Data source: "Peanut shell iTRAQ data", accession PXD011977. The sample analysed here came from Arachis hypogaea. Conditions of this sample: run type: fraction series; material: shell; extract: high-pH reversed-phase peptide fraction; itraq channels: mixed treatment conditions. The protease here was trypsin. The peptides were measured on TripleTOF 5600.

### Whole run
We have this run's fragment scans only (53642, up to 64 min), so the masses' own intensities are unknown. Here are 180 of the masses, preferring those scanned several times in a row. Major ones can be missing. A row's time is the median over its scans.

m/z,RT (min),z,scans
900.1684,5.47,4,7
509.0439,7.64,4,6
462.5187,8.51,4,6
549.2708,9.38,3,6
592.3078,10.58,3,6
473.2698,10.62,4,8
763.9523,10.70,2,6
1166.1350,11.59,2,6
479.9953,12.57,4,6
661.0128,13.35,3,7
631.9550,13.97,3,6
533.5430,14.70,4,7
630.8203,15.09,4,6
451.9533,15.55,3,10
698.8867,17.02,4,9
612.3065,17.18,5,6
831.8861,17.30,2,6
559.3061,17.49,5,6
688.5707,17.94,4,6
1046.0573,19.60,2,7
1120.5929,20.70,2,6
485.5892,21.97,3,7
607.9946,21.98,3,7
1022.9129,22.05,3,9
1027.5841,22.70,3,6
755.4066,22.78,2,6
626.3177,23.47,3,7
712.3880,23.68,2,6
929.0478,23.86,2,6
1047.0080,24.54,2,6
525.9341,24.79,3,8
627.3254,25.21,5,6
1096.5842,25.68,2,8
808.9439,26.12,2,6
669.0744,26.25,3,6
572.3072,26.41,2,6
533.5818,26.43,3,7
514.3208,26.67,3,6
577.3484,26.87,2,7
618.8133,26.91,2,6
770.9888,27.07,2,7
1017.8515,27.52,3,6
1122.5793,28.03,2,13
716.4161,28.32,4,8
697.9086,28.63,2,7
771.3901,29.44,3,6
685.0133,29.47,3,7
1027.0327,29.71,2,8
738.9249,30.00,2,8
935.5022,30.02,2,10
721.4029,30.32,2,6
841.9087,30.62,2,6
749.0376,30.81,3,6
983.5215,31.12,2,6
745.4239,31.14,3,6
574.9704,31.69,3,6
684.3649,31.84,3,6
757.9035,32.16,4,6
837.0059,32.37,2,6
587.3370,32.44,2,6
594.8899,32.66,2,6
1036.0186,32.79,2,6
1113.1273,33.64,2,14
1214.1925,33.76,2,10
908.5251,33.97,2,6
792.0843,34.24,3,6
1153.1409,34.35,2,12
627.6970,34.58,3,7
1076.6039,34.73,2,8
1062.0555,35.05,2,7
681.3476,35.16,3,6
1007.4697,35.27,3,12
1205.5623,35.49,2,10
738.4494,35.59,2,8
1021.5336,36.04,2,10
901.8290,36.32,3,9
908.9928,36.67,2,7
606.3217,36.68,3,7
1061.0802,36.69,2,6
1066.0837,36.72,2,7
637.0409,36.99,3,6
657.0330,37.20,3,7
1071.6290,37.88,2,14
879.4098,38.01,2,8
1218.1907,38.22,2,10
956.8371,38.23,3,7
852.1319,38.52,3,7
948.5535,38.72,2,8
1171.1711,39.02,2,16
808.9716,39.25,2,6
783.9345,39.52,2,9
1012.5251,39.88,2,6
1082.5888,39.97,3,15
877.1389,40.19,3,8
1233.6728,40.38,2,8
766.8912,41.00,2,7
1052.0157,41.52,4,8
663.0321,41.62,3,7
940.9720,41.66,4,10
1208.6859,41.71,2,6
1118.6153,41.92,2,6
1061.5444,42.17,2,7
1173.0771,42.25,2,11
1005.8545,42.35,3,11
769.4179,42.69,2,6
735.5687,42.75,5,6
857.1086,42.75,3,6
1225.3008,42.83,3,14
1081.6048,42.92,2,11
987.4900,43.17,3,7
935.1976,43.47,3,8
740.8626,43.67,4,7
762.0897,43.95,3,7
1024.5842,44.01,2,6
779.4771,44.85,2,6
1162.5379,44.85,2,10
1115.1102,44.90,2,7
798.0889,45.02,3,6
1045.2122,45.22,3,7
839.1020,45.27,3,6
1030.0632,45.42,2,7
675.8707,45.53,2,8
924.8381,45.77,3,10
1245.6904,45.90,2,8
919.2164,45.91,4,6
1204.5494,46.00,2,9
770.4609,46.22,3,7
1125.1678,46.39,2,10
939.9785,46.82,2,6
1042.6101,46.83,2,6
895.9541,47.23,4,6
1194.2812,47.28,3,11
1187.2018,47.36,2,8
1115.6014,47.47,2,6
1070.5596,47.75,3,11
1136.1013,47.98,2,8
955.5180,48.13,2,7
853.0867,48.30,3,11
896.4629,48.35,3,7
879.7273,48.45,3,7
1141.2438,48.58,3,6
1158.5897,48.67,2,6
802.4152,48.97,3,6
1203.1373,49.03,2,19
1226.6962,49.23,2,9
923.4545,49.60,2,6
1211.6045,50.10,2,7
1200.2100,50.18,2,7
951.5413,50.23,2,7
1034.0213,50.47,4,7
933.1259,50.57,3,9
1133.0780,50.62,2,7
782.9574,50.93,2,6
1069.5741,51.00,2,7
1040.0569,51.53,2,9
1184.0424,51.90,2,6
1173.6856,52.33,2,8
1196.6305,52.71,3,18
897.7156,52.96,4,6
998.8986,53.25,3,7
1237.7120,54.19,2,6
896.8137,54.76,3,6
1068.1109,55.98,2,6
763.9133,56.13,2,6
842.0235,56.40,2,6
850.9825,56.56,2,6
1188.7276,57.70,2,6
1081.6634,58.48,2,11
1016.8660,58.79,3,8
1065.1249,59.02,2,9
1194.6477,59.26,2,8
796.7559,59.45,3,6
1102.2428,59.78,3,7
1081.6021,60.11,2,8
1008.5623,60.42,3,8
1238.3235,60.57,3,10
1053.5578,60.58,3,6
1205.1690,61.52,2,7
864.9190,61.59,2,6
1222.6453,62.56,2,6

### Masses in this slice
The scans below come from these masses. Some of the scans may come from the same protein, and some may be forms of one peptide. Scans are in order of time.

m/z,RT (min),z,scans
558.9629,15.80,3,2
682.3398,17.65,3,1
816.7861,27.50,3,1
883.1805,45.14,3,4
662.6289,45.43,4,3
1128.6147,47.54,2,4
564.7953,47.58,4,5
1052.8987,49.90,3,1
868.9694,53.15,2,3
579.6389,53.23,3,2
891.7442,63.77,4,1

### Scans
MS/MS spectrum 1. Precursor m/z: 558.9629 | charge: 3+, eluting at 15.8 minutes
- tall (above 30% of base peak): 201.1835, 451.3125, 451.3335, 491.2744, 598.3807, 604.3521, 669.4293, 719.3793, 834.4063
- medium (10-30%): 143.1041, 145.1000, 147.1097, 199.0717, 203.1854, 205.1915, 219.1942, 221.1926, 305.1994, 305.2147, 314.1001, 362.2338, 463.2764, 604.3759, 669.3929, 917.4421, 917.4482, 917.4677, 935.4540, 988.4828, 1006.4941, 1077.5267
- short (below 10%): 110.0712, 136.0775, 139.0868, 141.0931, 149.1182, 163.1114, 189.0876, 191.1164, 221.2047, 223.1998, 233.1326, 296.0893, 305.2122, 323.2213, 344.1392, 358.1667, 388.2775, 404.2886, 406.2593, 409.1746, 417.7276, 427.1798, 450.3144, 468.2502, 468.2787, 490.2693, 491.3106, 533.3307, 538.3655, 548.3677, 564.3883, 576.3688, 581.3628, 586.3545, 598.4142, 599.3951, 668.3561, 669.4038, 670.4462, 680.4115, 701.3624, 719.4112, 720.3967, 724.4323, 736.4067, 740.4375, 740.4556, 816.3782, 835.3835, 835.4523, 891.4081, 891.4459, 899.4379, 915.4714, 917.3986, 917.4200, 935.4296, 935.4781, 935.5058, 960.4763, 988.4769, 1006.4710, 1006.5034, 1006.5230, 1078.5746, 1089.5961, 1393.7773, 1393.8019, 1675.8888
Assigned peaks:
451.3125: y(1) +K(itraq8)
598.3807: y(2) +F
669.4293: y(3) +A
740.4556: y(4) +A
362.2338: b(1) +(itraq8)-G
491.2744: b(2) +E
604.3521: b(3) +L
719.3793: b(4) +D
834.4063: b(5) +D
935.4540: b(6) +T
1006.5034: b(7) +A
1077.5267: b(8) +A
581.3628: y(2)-NH3
586.3545: b(3)-H2O
701.3624: b(4)-H2O
917.4482: b(6)-H2O
988.4828: b(7)-H2O
463.2764: a(2)
576.3688: a(3)
344.1392: LDD internal
305.2122: intact tag
Peptide call: (itraq8)-GELDDTAAFK(itraq8) (prob. 99%)

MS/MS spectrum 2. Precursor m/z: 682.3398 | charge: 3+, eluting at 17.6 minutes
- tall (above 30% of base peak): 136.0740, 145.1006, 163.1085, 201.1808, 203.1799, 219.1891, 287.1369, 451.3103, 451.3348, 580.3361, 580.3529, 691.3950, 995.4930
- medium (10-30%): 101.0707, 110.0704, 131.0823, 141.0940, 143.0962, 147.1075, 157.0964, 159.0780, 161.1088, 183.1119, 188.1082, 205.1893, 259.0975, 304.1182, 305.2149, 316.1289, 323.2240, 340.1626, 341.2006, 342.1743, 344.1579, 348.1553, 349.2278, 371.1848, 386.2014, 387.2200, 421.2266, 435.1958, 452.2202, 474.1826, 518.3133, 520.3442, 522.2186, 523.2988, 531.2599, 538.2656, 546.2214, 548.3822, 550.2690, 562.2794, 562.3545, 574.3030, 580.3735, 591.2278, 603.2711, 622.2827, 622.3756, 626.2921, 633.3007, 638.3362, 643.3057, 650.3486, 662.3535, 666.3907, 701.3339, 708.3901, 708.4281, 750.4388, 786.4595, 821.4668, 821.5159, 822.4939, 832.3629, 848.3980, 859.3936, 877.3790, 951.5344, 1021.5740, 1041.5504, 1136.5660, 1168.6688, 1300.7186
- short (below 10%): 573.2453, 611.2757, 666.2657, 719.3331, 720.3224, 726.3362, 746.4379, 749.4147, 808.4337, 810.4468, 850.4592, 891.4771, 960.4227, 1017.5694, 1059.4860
Assigned peaks:
451.3103: y(1) +K(itraq8)
580.3529: y(2) +E
708.4281: y(3) +Q
821.5159: y(4) +L
1021.5740: y(6) +AE
1168.6688: y(7) +F
159.0780: b(2) +SA
287.1369: b(3) +Q
386.2014: b(4) +V
877.3790: b(9)
562.3545: y(2)-H2O
691.3950: y(3)-NH3
643.3057: b(7)-H2O
859.3936: b(9)-H2O
131.0823: a(2)
348.1553: FAE internal
101.0707: Q immonium
305.2149: intact tag
Peptide call: SAQVTSSTDFAELQEK(itraq8) (prob. 99%)

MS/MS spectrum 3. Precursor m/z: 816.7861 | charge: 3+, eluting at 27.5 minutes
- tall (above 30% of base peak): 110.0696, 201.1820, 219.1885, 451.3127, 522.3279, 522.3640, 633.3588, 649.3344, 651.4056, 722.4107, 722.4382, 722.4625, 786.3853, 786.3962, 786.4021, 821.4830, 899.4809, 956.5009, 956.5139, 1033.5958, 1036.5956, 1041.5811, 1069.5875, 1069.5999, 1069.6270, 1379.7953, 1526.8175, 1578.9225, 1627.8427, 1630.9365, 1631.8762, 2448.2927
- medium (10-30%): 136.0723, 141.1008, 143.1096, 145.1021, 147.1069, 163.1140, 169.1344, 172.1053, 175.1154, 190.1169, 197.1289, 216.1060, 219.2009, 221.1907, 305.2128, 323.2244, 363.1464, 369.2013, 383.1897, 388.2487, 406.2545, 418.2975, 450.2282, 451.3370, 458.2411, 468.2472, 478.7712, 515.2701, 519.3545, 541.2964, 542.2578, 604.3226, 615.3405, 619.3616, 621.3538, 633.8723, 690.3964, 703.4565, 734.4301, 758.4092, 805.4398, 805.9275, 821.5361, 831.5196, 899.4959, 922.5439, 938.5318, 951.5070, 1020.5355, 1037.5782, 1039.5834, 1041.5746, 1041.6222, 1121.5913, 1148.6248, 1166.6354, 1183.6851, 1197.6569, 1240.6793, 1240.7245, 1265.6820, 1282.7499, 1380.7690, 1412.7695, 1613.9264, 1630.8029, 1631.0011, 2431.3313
Assigned peaks:
451.3127: y(1) +K(itraq8)
522.3640: y(2) +A
651.4056: y(3) +E
722.4382: y(4) +A
922.5439: y(6) +TV
1036.5956: y(7) +N
1183.6851: y(8) +F
1282.7499: y(9) +V
1379.7953: y(10) +P
690.3964: y(10)++
649.3344: b(4)
786.4021: b(5) +H
899.4959: b(6) +L
956.5139: b(7) +G
1069.5999: b(8) +L
1166.6354: b(9) +P
633.3588: b(10)++ +V
1412.7695: b(11) +F
1526.8175: b(12) +N
1627.8427: b(13) +T
1265.6820: y(9)-NH3
1148.6248: b(9)-H2O
805.4398: b(13)-H2O++
805.9275: b(13)-NH3++
621.3538: a(4)
758.4092: a(5)
458.2411: PVFN internal
110.0696: H immonium
305.2128: intact tag
Peptide call: (itraq8)-GGTEHLGLPVFNTVAEAK(itraq8) (prob. 99%)

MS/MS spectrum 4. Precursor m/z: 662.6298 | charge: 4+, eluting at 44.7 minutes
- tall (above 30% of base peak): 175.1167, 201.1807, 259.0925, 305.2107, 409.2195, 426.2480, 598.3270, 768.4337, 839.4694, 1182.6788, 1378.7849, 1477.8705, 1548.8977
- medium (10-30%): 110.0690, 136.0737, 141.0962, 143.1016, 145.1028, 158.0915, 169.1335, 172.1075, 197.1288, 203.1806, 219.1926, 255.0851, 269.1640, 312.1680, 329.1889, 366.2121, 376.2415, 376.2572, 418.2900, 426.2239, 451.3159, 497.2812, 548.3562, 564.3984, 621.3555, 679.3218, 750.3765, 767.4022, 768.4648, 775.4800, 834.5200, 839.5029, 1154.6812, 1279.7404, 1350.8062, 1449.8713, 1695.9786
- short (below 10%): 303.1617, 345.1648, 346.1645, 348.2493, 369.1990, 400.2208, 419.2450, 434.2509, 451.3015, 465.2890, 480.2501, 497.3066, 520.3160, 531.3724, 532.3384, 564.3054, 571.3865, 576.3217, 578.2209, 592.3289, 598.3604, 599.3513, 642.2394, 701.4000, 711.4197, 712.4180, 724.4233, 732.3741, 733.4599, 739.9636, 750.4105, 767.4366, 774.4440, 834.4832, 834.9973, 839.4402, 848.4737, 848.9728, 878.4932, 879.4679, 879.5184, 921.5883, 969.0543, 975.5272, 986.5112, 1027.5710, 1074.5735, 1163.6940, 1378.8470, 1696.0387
Assigned peaks:
175.1167: y(1) +R
329.1889: y(3) +PG
426.2480: y(4) +P
497.2812: y(5) +A
598.3270: y(6) +T
711.4197: y(7) +L
768.4337: y(8) +G
839.4694: y(9) +A
376.2572: b(1) +(itraq8)-A
621.3555: b(4) +SGT
750.3765: b(5) +E
1182.6788: b(6) +K(itraq8)
1279.7404: b(7) +P
1378.7849: b(8) +V
1477.8705: b(9) +V
1548.8977: b(10) +A
1695.9786: b(11) +F
969.0543: b(14)++ +IAG
158.0915: y(1)-NH3
312.1680: y(3)-NH3
409.2195: y(4)-NH3
480.2501: y(5)-NH3
750.4105: y(8)-H2O
1350.8062: y(14)-H2O
724.4233: y(15)-H2O++
732.3741: b(5)-H2O
839.5029: b(11)-H2O++
348.2493: a(1)
1449.8713: a(9)
169.1335: PV-CO internal
197.1288: PV internal
305.2107: intact tag
Peptide call: (itraq8)-ASGTEK(itraq8)PVVAFIAGLTAPPGR (prob. 99%)

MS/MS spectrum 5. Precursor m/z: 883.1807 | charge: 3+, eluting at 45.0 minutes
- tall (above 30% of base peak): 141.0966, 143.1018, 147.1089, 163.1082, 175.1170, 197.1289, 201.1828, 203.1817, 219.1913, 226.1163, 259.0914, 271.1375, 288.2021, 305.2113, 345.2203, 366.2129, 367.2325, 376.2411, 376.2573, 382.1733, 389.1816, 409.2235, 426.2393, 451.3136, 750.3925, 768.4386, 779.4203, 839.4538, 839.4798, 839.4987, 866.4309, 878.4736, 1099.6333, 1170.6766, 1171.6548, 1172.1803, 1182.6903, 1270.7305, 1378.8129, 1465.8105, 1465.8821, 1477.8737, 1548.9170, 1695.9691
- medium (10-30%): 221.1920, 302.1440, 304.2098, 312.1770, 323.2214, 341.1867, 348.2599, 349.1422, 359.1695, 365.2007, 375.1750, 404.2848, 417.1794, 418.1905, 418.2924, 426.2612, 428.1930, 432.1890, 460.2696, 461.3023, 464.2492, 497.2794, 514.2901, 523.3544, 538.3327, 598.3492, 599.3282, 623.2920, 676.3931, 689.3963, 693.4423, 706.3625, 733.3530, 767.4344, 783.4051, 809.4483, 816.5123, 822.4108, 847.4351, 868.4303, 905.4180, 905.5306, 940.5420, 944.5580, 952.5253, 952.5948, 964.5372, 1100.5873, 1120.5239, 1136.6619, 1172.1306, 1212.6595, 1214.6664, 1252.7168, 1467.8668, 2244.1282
The same neutral mass as scan 4, in a different charge state and at about the same time. The peaks in common include that scan's b(9), b(10), b(11), y(1), y(4), y(5), y(8) and y(9).
Assigned peaks:
175.1170: y(1) +R
426.2393: y(4) +PPG
497.2794: y(5) +A
768.4386: y(8) +GLT
839.4798: y(9) +A
1099.6333: y(11) +FI
1170.6766: y(12) +A
1136.6619: y(20)++
750.3925: b(5)
1182.6903: b(6) +K(itraq8)
1378.8129: b(8) +PV
1477.8737: b(9) +V
1548.9170: b(10) +A
1695.9691: b(11) +F
940.5420: b(13)++ +IA
409.2235: y(4)-NH3
1252.7168: y(13)-NH3
676.3931: y(14)-NH3++
839.4987: b(11)-H2O++
348.2599: a(1)
367.2325: PVVA internal
305.2113: intact tag
Peptide call: (itraq8)-ASGTEK(itraq8)PVVAFIAGLTAPPGR (prob. 99%)

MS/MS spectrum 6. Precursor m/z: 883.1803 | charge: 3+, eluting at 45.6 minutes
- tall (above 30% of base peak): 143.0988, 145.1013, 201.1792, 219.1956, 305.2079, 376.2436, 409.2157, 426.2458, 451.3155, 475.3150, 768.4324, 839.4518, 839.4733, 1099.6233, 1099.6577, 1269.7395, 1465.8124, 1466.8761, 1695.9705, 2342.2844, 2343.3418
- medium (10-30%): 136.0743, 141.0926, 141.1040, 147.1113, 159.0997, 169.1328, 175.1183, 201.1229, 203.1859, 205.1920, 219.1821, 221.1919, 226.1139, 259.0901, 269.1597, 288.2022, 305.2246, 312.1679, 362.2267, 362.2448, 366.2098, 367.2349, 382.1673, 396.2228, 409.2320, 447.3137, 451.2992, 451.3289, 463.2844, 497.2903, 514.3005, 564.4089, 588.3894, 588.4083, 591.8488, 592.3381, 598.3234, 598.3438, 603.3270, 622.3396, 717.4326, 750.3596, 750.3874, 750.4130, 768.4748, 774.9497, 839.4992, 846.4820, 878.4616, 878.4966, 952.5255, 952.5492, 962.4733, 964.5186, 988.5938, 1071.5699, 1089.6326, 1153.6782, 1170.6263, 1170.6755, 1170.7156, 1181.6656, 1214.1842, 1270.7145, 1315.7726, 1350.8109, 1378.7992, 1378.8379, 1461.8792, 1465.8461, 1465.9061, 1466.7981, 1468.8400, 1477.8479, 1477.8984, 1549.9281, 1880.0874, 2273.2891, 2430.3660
Same precursor as scan 5. Shared peaks include scan 5's b(11), y(1), y(4), y(5), y(8), y(9), y(11) and y(12).
Assigned peaks:
175.1183: y(1) +R
426.2458: y(4) +PPG
497.2903: y(5) +A
598.3234: y(6) +T
768.4324: y(8) +GL
839.4733: y(9) +A
952.5492: y(10) +I
1099.6233: y(11) +F
1170.6755: y(12) +A
1269.7395: y(13) +V
1465.8461: y(15) +PV
376.2436: b(1) +(itraq8)-A
463.2844: b(2) +S
750.3874: b(5) +GTE
591.8488: b(6)++ +K(itraq8)
1378.7992: b(8) +PV
1477.8984: b(9) +V
774.9497: b(10)++ +A
1695.9705: b(11) +F
1880.0874: b(13) +IA
312.1679: y(3)-NH3
409.2157: y(4)-NH3
750.4130: y(8)-H2O
1350.8109: y(14)-H2O
839.4992: b(11)-H2O++
367.2349: PVVA internal
514.3005: PVVAF internal
Peptide call: (itraq8)-ASGTEK(itraq8)PVVAFIAGLTAPPGR (prob. 99%)

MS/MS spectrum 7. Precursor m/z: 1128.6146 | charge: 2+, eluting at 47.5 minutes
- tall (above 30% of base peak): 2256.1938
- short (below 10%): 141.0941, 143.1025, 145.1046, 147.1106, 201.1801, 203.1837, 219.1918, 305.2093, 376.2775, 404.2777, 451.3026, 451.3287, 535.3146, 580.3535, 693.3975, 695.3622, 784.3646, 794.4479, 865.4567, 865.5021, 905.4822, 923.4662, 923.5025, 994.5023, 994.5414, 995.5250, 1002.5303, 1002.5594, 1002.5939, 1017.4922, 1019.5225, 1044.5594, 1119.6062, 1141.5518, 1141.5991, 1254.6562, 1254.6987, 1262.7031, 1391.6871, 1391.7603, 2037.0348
Assigned peaks:
580.3535: y(2) +EK(itraq8)
865.5021: y(5) +GLD
1002.5594: y(6) +H
1262.7031: y(8) +FI
404.2777: b(1) +(itraq8)-V
535.3146: b(2) +M
693.3975: b(4) +SA
794.4479: b(5) +T
923.4662: b(6) +E
994.5023: b(7) +A
1141.5991: b(8) +F
1254.6562: b(9) +I
905.4822: b(6)-H2O
1119.6062: precursor-H2O++
2256.1938: precursor
305.2093: intact tag
Peptide call: (itraq8)-VMSATEAFIHGLDEK(itraq8) (prob. 99%)

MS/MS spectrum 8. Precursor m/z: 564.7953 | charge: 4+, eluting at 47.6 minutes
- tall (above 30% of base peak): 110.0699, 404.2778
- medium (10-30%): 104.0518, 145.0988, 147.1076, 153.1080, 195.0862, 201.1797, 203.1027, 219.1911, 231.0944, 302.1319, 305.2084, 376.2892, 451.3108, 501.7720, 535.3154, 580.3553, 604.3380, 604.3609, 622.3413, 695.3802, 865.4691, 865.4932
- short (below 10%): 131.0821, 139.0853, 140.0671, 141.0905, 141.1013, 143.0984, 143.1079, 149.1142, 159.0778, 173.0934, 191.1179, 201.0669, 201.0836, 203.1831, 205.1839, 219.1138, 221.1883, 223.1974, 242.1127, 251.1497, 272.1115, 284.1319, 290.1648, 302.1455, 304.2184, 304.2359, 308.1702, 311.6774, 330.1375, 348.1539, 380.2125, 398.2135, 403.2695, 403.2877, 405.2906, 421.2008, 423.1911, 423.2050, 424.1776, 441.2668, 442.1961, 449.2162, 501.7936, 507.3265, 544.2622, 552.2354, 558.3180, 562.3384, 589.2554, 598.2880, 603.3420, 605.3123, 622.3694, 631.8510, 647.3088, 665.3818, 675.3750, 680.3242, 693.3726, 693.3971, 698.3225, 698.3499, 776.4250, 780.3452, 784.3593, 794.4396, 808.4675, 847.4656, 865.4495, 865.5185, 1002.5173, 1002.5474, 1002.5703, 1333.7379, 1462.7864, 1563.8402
The same neutral mass as scan 7, in a different charge state and at about the same time. Recurring here: that scan's b(1), b(2), b(4), b(5), y(2), y(5) and y(6).
Assigned peaks:
451.3108: y(1) +K(itraq8)
580.3553: y(2) +E
695.3802: y(3) +D
808.4675: y(4) +L
865.4932: y(5) +G
1002.5474: y(6) +H
501.7720: y(6)++
558.3180: y(7)++ +I
631.8510: y(8)++ +F
1333.7379: y(9) +A
1462.7864: y(10) +E
1563.8402: y(11) +T
404.2778: b(1) +(itraq8)-V
535.3154: b(2) +M
622.3413: b(3) +S
693.3971: b(4) +A
794.4396: b(5) +T
562.3384: y(2)-H2O
847.4656: y(5)-H2O
604.3380: b(3)-H2O
675.3750: b(4)-H2O
776.4250: b(5)-H2O
376.2892: a(1)
507.3265: a(2)
195.0862: HG internal
201.0836: EA internal
203.1027: TE-CO internal
231.0944: TE internal
251.1497: IH internal
302.1319: ATE internal
308.1702: IHG internal
348.1539: EAF internal
398.2135: FIH internal
104.0518: M immonium
110.0699: H immonium
305.2084: intact tag
Peptide call: (itraq8)-VMSATEAFIHGLDEK(itraq8) (prob. 99%)

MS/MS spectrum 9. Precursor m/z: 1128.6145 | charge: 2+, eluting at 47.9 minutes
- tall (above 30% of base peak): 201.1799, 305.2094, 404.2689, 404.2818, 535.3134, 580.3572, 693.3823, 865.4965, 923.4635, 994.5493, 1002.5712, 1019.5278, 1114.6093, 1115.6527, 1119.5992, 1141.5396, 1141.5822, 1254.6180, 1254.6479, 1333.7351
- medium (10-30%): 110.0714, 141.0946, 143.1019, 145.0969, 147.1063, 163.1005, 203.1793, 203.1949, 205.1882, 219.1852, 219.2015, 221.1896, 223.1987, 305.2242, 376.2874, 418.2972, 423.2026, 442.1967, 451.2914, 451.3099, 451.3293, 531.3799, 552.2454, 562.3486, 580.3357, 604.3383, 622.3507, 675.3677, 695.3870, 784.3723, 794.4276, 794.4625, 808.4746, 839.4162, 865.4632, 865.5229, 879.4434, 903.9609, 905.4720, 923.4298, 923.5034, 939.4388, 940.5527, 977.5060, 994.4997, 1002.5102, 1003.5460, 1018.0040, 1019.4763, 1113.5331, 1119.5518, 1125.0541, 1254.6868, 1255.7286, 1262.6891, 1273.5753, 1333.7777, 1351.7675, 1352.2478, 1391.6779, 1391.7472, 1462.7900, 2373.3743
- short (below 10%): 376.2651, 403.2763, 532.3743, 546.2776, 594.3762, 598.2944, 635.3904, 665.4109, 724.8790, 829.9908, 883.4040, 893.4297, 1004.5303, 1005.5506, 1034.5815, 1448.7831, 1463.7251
The same precursor as scan 7 and at about the same time. Shared peaks include scan 7's b(4), b(6), b(7), b(8), y(2), y(5), y(6) and y(8).
Assigned peaks:
451.3099: y(1) +K(itraq8)
580.3572: y(2) +E
695.3870: y(3) +D
808.4746: y(4) +L
865.4965: y(5) +G
1002.5712: y(6) +H
1115.6527: y(7) +I
1262.6891: y(8) +F
1333.7351: y(9) +A
1462.7900: y(10) +E
404.2818: b(1) +(itraq8)-V
535.3134: b(2) +M
622.3507: b(3) +S
693.3823: b(4) +A
794.4276: b(5) +T
923.4635: b(6) +E
994.4997: b(7) +A
1141.5822: b(8) +F
1254.6868: b(9) +I
1391.7472: b(10) +H
724.8790: b(11)++ +G
562.3486: y(2)-H2O
604.3383: b(3)-H2O
675.3677: b(4)-H2O
905.4720: b(6)-H2O
376.2874: a(1)
1119.5992: precursor-H2O++
110.0714: H immonium
305.2094: intact tag
Peptide call: (itraq8)-VMSATEAFIHGLDEK(itraq8) (prob. 99%)

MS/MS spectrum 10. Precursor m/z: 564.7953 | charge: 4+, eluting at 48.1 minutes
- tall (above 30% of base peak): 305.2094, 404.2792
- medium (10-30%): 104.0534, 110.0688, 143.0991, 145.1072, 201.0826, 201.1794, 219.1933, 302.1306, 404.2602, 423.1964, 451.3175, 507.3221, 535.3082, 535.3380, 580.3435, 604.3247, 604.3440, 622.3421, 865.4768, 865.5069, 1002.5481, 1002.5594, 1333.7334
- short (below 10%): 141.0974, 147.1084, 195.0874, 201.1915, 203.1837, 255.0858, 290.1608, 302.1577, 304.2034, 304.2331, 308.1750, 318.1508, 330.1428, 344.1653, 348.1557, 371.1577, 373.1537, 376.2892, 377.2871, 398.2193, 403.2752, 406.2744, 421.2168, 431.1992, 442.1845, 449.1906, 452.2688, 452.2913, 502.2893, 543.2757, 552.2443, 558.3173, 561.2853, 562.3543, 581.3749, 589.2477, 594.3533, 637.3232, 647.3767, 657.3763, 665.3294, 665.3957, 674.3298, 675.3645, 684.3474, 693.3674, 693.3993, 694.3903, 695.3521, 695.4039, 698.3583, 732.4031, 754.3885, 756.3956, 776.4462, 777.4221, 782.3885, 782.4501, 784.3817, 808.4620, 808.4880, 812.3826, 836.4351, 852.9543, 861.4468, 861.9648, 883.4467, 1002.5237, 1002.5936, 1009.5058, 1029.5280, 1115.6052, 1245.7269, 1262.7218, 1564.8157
The same precursor as scan 8. Shared peaks include that scan's b(3), b(4), y(1), y(4), y(5), y(6), y(7)++ and y(9).
Assigned peaks:
451.3175: y(1) +K(itraq8)
808.4620: y(4) +LDE
865.5069: y(5) +G
1002.5481: y(6) +H
558.3173: y(7)++ +I
1262.7218: y(8) +F
1333.7334: y(9) +A
861.4468: y(13)++
404.2792: b(1) +(itraq8)-V
622.3421: b(3) +MS
693.3993: b(4) +A
562.3543: y(2)-H2O
852.9543: y(13)-NH3++
604.3440: b(3)-H2O
376.2892: a(1)
507.3221: a(2)
594.3533: a(3)
665.3957: a(4)
302.1306: ATE internal
330.1428: EAF-H2O internal
348.1557: EAF internal
398.2193: FIH internal
423.1964: HGLD internal
104.0534: M immonium
110.0688: H immonium
305.2094: intact tag
Peptide call: (itraq8)-VMSATEAFIHGLDEK(itraq8) (prob. 99%)

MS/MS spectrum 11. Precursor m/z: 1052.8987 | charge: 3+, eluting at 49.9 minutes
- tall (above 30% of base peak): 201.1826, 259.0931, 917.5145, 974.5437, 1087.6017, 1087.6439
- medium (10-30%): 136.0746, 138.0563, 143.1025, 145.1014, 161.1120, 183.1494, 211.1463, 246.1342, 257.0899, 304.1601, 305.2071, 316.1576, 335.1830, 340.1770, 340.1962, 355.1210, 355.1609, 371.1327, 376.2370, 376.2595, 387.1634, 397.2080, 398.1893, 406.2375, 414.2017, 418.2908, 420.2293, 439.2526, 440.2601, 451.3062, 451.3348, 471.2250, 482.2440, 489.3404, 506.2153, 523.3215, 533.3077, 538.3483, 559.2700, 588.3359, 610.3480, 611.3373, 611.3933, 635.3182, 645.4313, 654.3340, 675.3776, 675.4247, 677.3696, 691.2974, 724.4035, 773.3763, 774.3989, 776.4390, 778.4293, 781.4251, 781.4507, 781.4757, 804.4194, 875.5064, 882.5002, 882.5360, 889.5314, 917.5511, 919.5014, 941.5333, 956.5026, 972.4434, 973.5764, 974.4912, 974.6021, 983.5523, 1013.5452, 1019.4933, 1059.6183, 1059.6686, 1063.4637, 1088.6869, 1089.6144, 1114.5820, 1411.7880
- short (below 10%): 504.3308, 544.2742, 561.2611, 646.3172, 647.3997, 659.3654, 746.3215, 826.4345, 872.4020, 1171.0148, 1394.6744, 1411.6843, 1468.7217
Assigned peaks:
611.3373: y(2) +C(cam)K(itraq8)
781.4507: y(4) +GI
882.5002: y(5) +T
1013.5452: y(6) +M
1114.5820: y(7) +T
1468.7217: y(11)
489.3404: b(2) +(itraq8)-AL
917.5145: b(6)
974.5437: b(7) +G
1087.6439: b(8) +I
1394.6744: y(10)-NH3
889.5314: a(6)
136.0746: Y immonium
Peptide call: (itraq8)-ALGEELGIPIEVYGPEATMTGIC(cam)K(itraq8) (prob. 85%); or something unlisted (prob. 15%)

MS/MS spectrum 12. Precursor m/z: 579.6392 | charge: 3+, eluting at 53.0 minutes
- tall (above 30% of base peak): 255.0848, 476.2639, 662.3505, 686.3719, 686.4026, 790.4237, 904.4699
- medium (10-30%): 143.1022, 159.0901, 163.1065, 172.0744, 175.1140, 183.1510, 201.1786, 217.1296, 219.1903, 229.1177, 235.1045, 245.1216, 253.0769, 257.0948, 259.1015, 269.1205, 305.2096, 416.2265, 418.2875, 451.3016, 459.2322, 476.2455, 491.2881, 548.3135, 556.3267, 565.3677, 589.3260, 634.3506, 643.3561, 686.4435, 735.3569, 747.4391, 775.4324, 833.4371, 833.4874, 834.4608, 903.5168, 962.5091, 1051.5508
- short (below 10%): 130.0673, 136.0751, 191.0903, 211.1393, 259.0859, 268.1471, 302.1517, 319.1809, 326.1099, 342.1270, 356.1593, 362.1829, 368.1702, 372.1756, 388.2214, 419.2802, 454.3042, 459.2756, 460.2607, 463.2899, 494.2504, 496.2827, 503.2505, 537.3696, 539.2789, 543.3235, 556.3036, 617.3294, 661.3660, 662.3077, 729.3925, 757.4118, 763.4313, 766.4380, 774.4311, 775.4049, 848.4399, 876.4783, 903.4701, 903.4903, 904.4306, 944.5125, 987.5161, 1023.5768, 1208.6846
Assigned peaks:
476.2639: y(4)
686.4026: y(6) +PL
962.5091: y(8) +EF
416.2265: y(11)+++ +GNI
491.2881: b(1) +(itraq8)-W
548.3135: b(2) +G
662.3505: b(3) +N
775.4324: b(4) +I
904.4699: b(5) +E
1051.5508: b(6) +F
362.1829: y(3)-NH3
459.2322: y(4)-NH3
944.5125: y(8)-H2O
463.2899: a(1)
634.3506: a(3)
302.1517: PFG internal
159.0901: W immonium
Peptide call: (itraq8)-WGNIEFPLPFGR (prob. 99%)

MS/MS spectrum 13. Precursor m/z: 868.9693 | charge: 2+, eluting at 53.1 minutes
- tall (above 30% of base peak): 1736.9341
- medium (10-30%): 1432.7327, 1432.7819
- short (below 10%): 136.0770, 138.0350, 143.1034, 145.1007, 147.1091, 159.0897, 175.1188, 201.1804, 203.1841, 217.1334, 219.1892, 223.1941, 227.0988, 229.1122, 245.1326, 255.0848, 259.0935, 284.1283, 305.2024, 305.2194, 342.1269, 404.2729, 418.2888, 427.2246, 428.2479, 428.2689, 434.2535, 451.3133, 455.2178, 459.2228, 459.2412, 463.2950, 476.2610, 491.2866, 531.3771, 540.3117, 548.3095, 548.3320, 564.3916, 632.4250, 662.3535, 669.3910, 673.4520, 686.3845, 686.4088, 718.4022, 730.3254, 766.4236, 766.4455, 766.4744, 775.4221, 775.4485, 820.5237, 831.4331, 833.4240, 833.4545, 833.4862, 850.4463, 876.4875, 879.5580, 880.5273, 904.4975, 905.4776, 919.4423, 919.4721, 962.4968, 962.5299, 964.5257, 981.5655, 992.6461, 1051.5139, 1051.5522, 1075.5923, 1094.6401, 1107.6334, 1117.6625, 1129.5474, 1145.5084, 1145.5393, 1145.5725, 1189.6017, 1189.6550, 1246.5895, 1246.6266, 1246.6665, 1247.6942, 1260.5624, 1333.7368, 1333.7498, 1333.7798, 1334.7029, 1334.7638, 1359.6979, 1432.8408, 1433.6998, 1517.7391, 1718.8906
Same neutral mass as scan 12, in a different charge state and at about the same time. Recurring here: scan 12's b(1), b(2), b(3), b(4), b(6), y(4), y(6) and y(8).
Assigned peaks:
175.1188: y(1) +R
476.2610: y(4) +PFG
686.4088: y(6) +PL
833.4545: y(7) +F
962.4968: y(8) +E
1075.5923: y(9) +I
1189.6550: y(10) +N
1246.6665: y(11) +G
491.2866: b(1) +(itraq8)-W
548.3095: b(2) +G
662.3535: b(3) +N
775.4485: b(4) +I
904.4975: b(5) +E
1051.5522: b(6) +F
459.2412: y(4)-NH3
463.2950: a(1)
876.4875: a(5)
1736.9341: precursor
159.0897: W immonium
Peptide call: (itraq8)-WGNIEFPLPFGR (prob. 99%)

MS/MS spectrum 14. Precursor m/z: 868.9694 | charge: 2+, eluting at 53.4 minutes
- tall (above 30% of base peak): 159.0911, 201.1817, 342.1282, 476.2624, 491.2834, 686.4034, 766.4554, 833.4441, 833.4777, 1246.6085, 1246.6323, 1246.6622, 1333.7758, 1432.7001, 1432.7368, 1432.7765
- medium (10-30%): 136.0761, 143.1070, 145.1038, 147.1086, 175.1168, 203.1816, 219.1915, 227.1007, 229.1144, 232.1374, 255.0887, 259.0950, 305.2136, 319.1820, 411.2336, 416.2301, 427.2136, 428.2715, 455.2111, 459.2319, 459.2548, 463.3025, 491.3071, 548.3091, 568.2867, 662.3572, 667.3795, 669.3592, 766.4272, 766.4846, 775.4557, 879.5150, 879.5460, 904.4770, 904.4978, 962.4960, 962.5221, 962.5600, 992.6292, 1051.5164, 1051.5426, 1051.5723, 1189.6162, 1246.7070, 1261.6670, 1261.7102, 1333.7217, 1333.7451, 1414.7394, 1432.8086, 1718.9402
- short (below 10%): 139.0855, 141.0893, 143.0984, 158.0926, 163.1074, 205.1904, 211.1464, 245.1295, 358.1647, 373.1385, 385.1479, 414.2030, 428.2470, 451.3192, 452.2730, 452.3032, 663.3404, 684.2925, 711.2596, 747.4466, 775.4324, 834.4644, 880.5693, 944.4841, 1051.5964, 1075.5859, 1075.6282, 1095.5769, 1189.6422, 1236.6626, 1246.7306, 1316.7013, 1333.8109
The same precursor as scan 13 and at about the same time. The peaks in common include that scan's b(5), b(6), y(1), y(4), y(6), y(9), y(10) and y(11).
Assigned peaks:
175.1168: y(1) +R
232.1374: y(2) +G
476.2624: y(4) +PF
686.4034: y(6) +PL
833.4777: y(7) +F
962.5221: y(8) +E
1075.5859: y(9) +I
1189.6422: y(10) +N
1246.6622: y(11) +G
491.2834: b(1) +(itraq8)-W
548.3091: b(2) +G
662.3572: b(3) +N
775.4324: b(4) +I
904.4770: b(5) +E
1051.5426: b(6) +F
1261.6670: b(8) +PL
158.0926: y(1)-NH3
459.2319: y(4)-NH3
669.3592: y(6)-NH3
944.4841: y(8)-H2O
463.3025: a(1)
159.0911: W immonium
Peptide call: (itraq8)-WGNIEFPLPFGR (prob. 99%)

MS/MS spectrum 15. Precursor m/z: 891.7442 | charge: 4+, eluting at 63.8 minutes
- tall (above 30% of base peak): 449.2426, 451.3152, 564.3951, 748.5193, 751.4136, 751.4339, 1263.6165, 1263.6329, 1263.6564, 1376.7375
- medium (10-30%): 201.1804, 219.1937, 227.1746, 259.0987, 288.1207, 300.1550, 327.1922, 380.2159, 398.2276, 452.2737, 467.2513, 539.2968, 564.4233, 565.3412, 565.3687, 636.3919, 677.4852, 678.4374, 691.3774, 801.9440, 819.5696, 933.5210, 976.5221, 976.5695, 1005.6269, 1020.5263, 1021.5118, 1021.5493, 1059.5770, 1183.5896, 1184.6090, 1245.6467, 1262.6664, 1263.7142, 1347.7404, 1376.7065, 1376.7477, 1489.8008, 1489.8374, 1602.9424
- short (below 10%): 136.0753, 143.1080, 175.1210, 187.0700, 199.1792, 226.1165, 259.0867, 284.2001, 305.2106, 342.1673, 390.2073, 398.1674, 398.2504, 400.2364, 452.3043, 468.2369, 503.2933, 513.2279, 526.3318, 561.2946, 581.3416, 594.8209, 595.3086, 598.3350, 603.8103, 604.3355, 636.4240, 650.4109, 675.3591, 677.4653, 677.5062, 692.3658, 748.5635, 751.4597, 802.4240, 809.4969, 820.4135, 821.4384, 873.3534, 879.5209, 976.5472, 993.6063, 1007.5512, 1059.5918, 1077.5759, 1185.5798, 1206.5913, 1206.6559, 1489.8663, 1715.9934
Assigned peaks:
451.3152: y(1) +K(itraq8)
564.3951: y(2) +I
677.4852: y(3) +L
748.5193: y(4) +A
819.5696: y(5) +A
1005.6269: y(7) +DA
1263.7142: y(9) +EE
452.2737: b(1) +(itraq8)-F
565.3687: b(2) +I
636.3919: b(3) +A
751.4339: b(4) +D
976.5472: b(6) +PQ
1077.5759: b(7) +T
1263.6564: b(9) +EG
1376.7375: b(10) +I
1489.8374: b(11) +I
1715.9934: b(13) +LI
1059.5770: b(7)-H2O
1245.6467: b(9)-H2O
284.2001: GII internal
288.1207: TEG internal
300.1550: IAD internal
513.2279: PQTEG internal
305.2106: intact tag
Peptide call: (itraq8)-FIADPQTEGIILIGEIGGTAEEDAAALIK(itraq8) (prob. 99%)

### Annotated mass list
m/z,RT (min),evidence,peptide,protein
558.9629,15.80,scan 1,(itraq8)-GELDDTAAFK(itraq8),ATP citrate synthase (A0A445D8E6)
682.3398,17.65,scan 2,SAQVTSSTDFAELQEK(itraq8),ATP citrate synthase (A0A445D8E6)
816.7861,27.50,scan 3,(itraq8)-GGTEHLGLPVFNTVAEAK(itraq8),"Succinate--CoA ligase [ADP-forming] subunit alpha, mitochondrial (A0A444YYS4)"
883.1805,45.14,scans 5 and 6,(itraq8)-ASGTEK(itraq8)PVVAFIAGLTAPPGR,"Succinate--CoA ligase [ADP-forming] subunit alpha, mitochondrial (A0A444YYS4)"
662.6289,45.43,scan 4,(itraq8)-ASGTEK(itraq8)PVVAFIAGLTAPPGR,"Succinate--CoA ligase [ADP-forming] subunit alpha, mitochondrial (A0A444YYS4)"
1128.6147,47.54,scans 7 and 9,(itraq8)-VMSATEAFIHGLDEK(itraq8),ATP citrate synthase (A0A445D8E6)
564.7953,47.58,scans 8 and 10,(itraq8)-VMSATEAFIHGLDEK(itraq8),ATP citrate synthase (A0A445D8E6)
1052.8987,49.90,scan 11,(itraq8)-ALGEELGIPIEVYGPEATMTGIC(cam)K(itraq8),ATP citrate synthase (A0A445D8E6)
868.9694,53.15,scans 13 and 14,(itraq8)-WGNIEFPLPFGR,a variant or close relative of ATP citrate synthase (A0A445D8E6)
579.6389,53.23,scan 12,(itraq8)-WGNIEFPLPFGR,a variant or close relative of ATP citrate synthase (A0A445D8E6)
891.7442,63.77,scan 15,(itraq8)-FIADPQTEGIILIGEIGGTAEEDAAALIK(itraq8),"Succinate--CoA ligase [ADP-forming] subunit alpha, mitochondrial (A0A444YYS4)"

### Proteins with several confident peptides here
- Scans 1, 2, 7, 8, 9, 10, 11, 12, 13 and 14: 5 peptides of ATP citrate synthase (Ahy_A05g025243, A0A445D8E6) or of its close relatives.
- Scans 3, 4, 5, 6 and 15: 3 peptides of Succinate--CoA ligase [ADP-forming] subunit alpha, mitochondrial (Ahy_B05g074385, A0A444YYS4). These scans cover residues 75-92 and 227-276 of its 328 residues.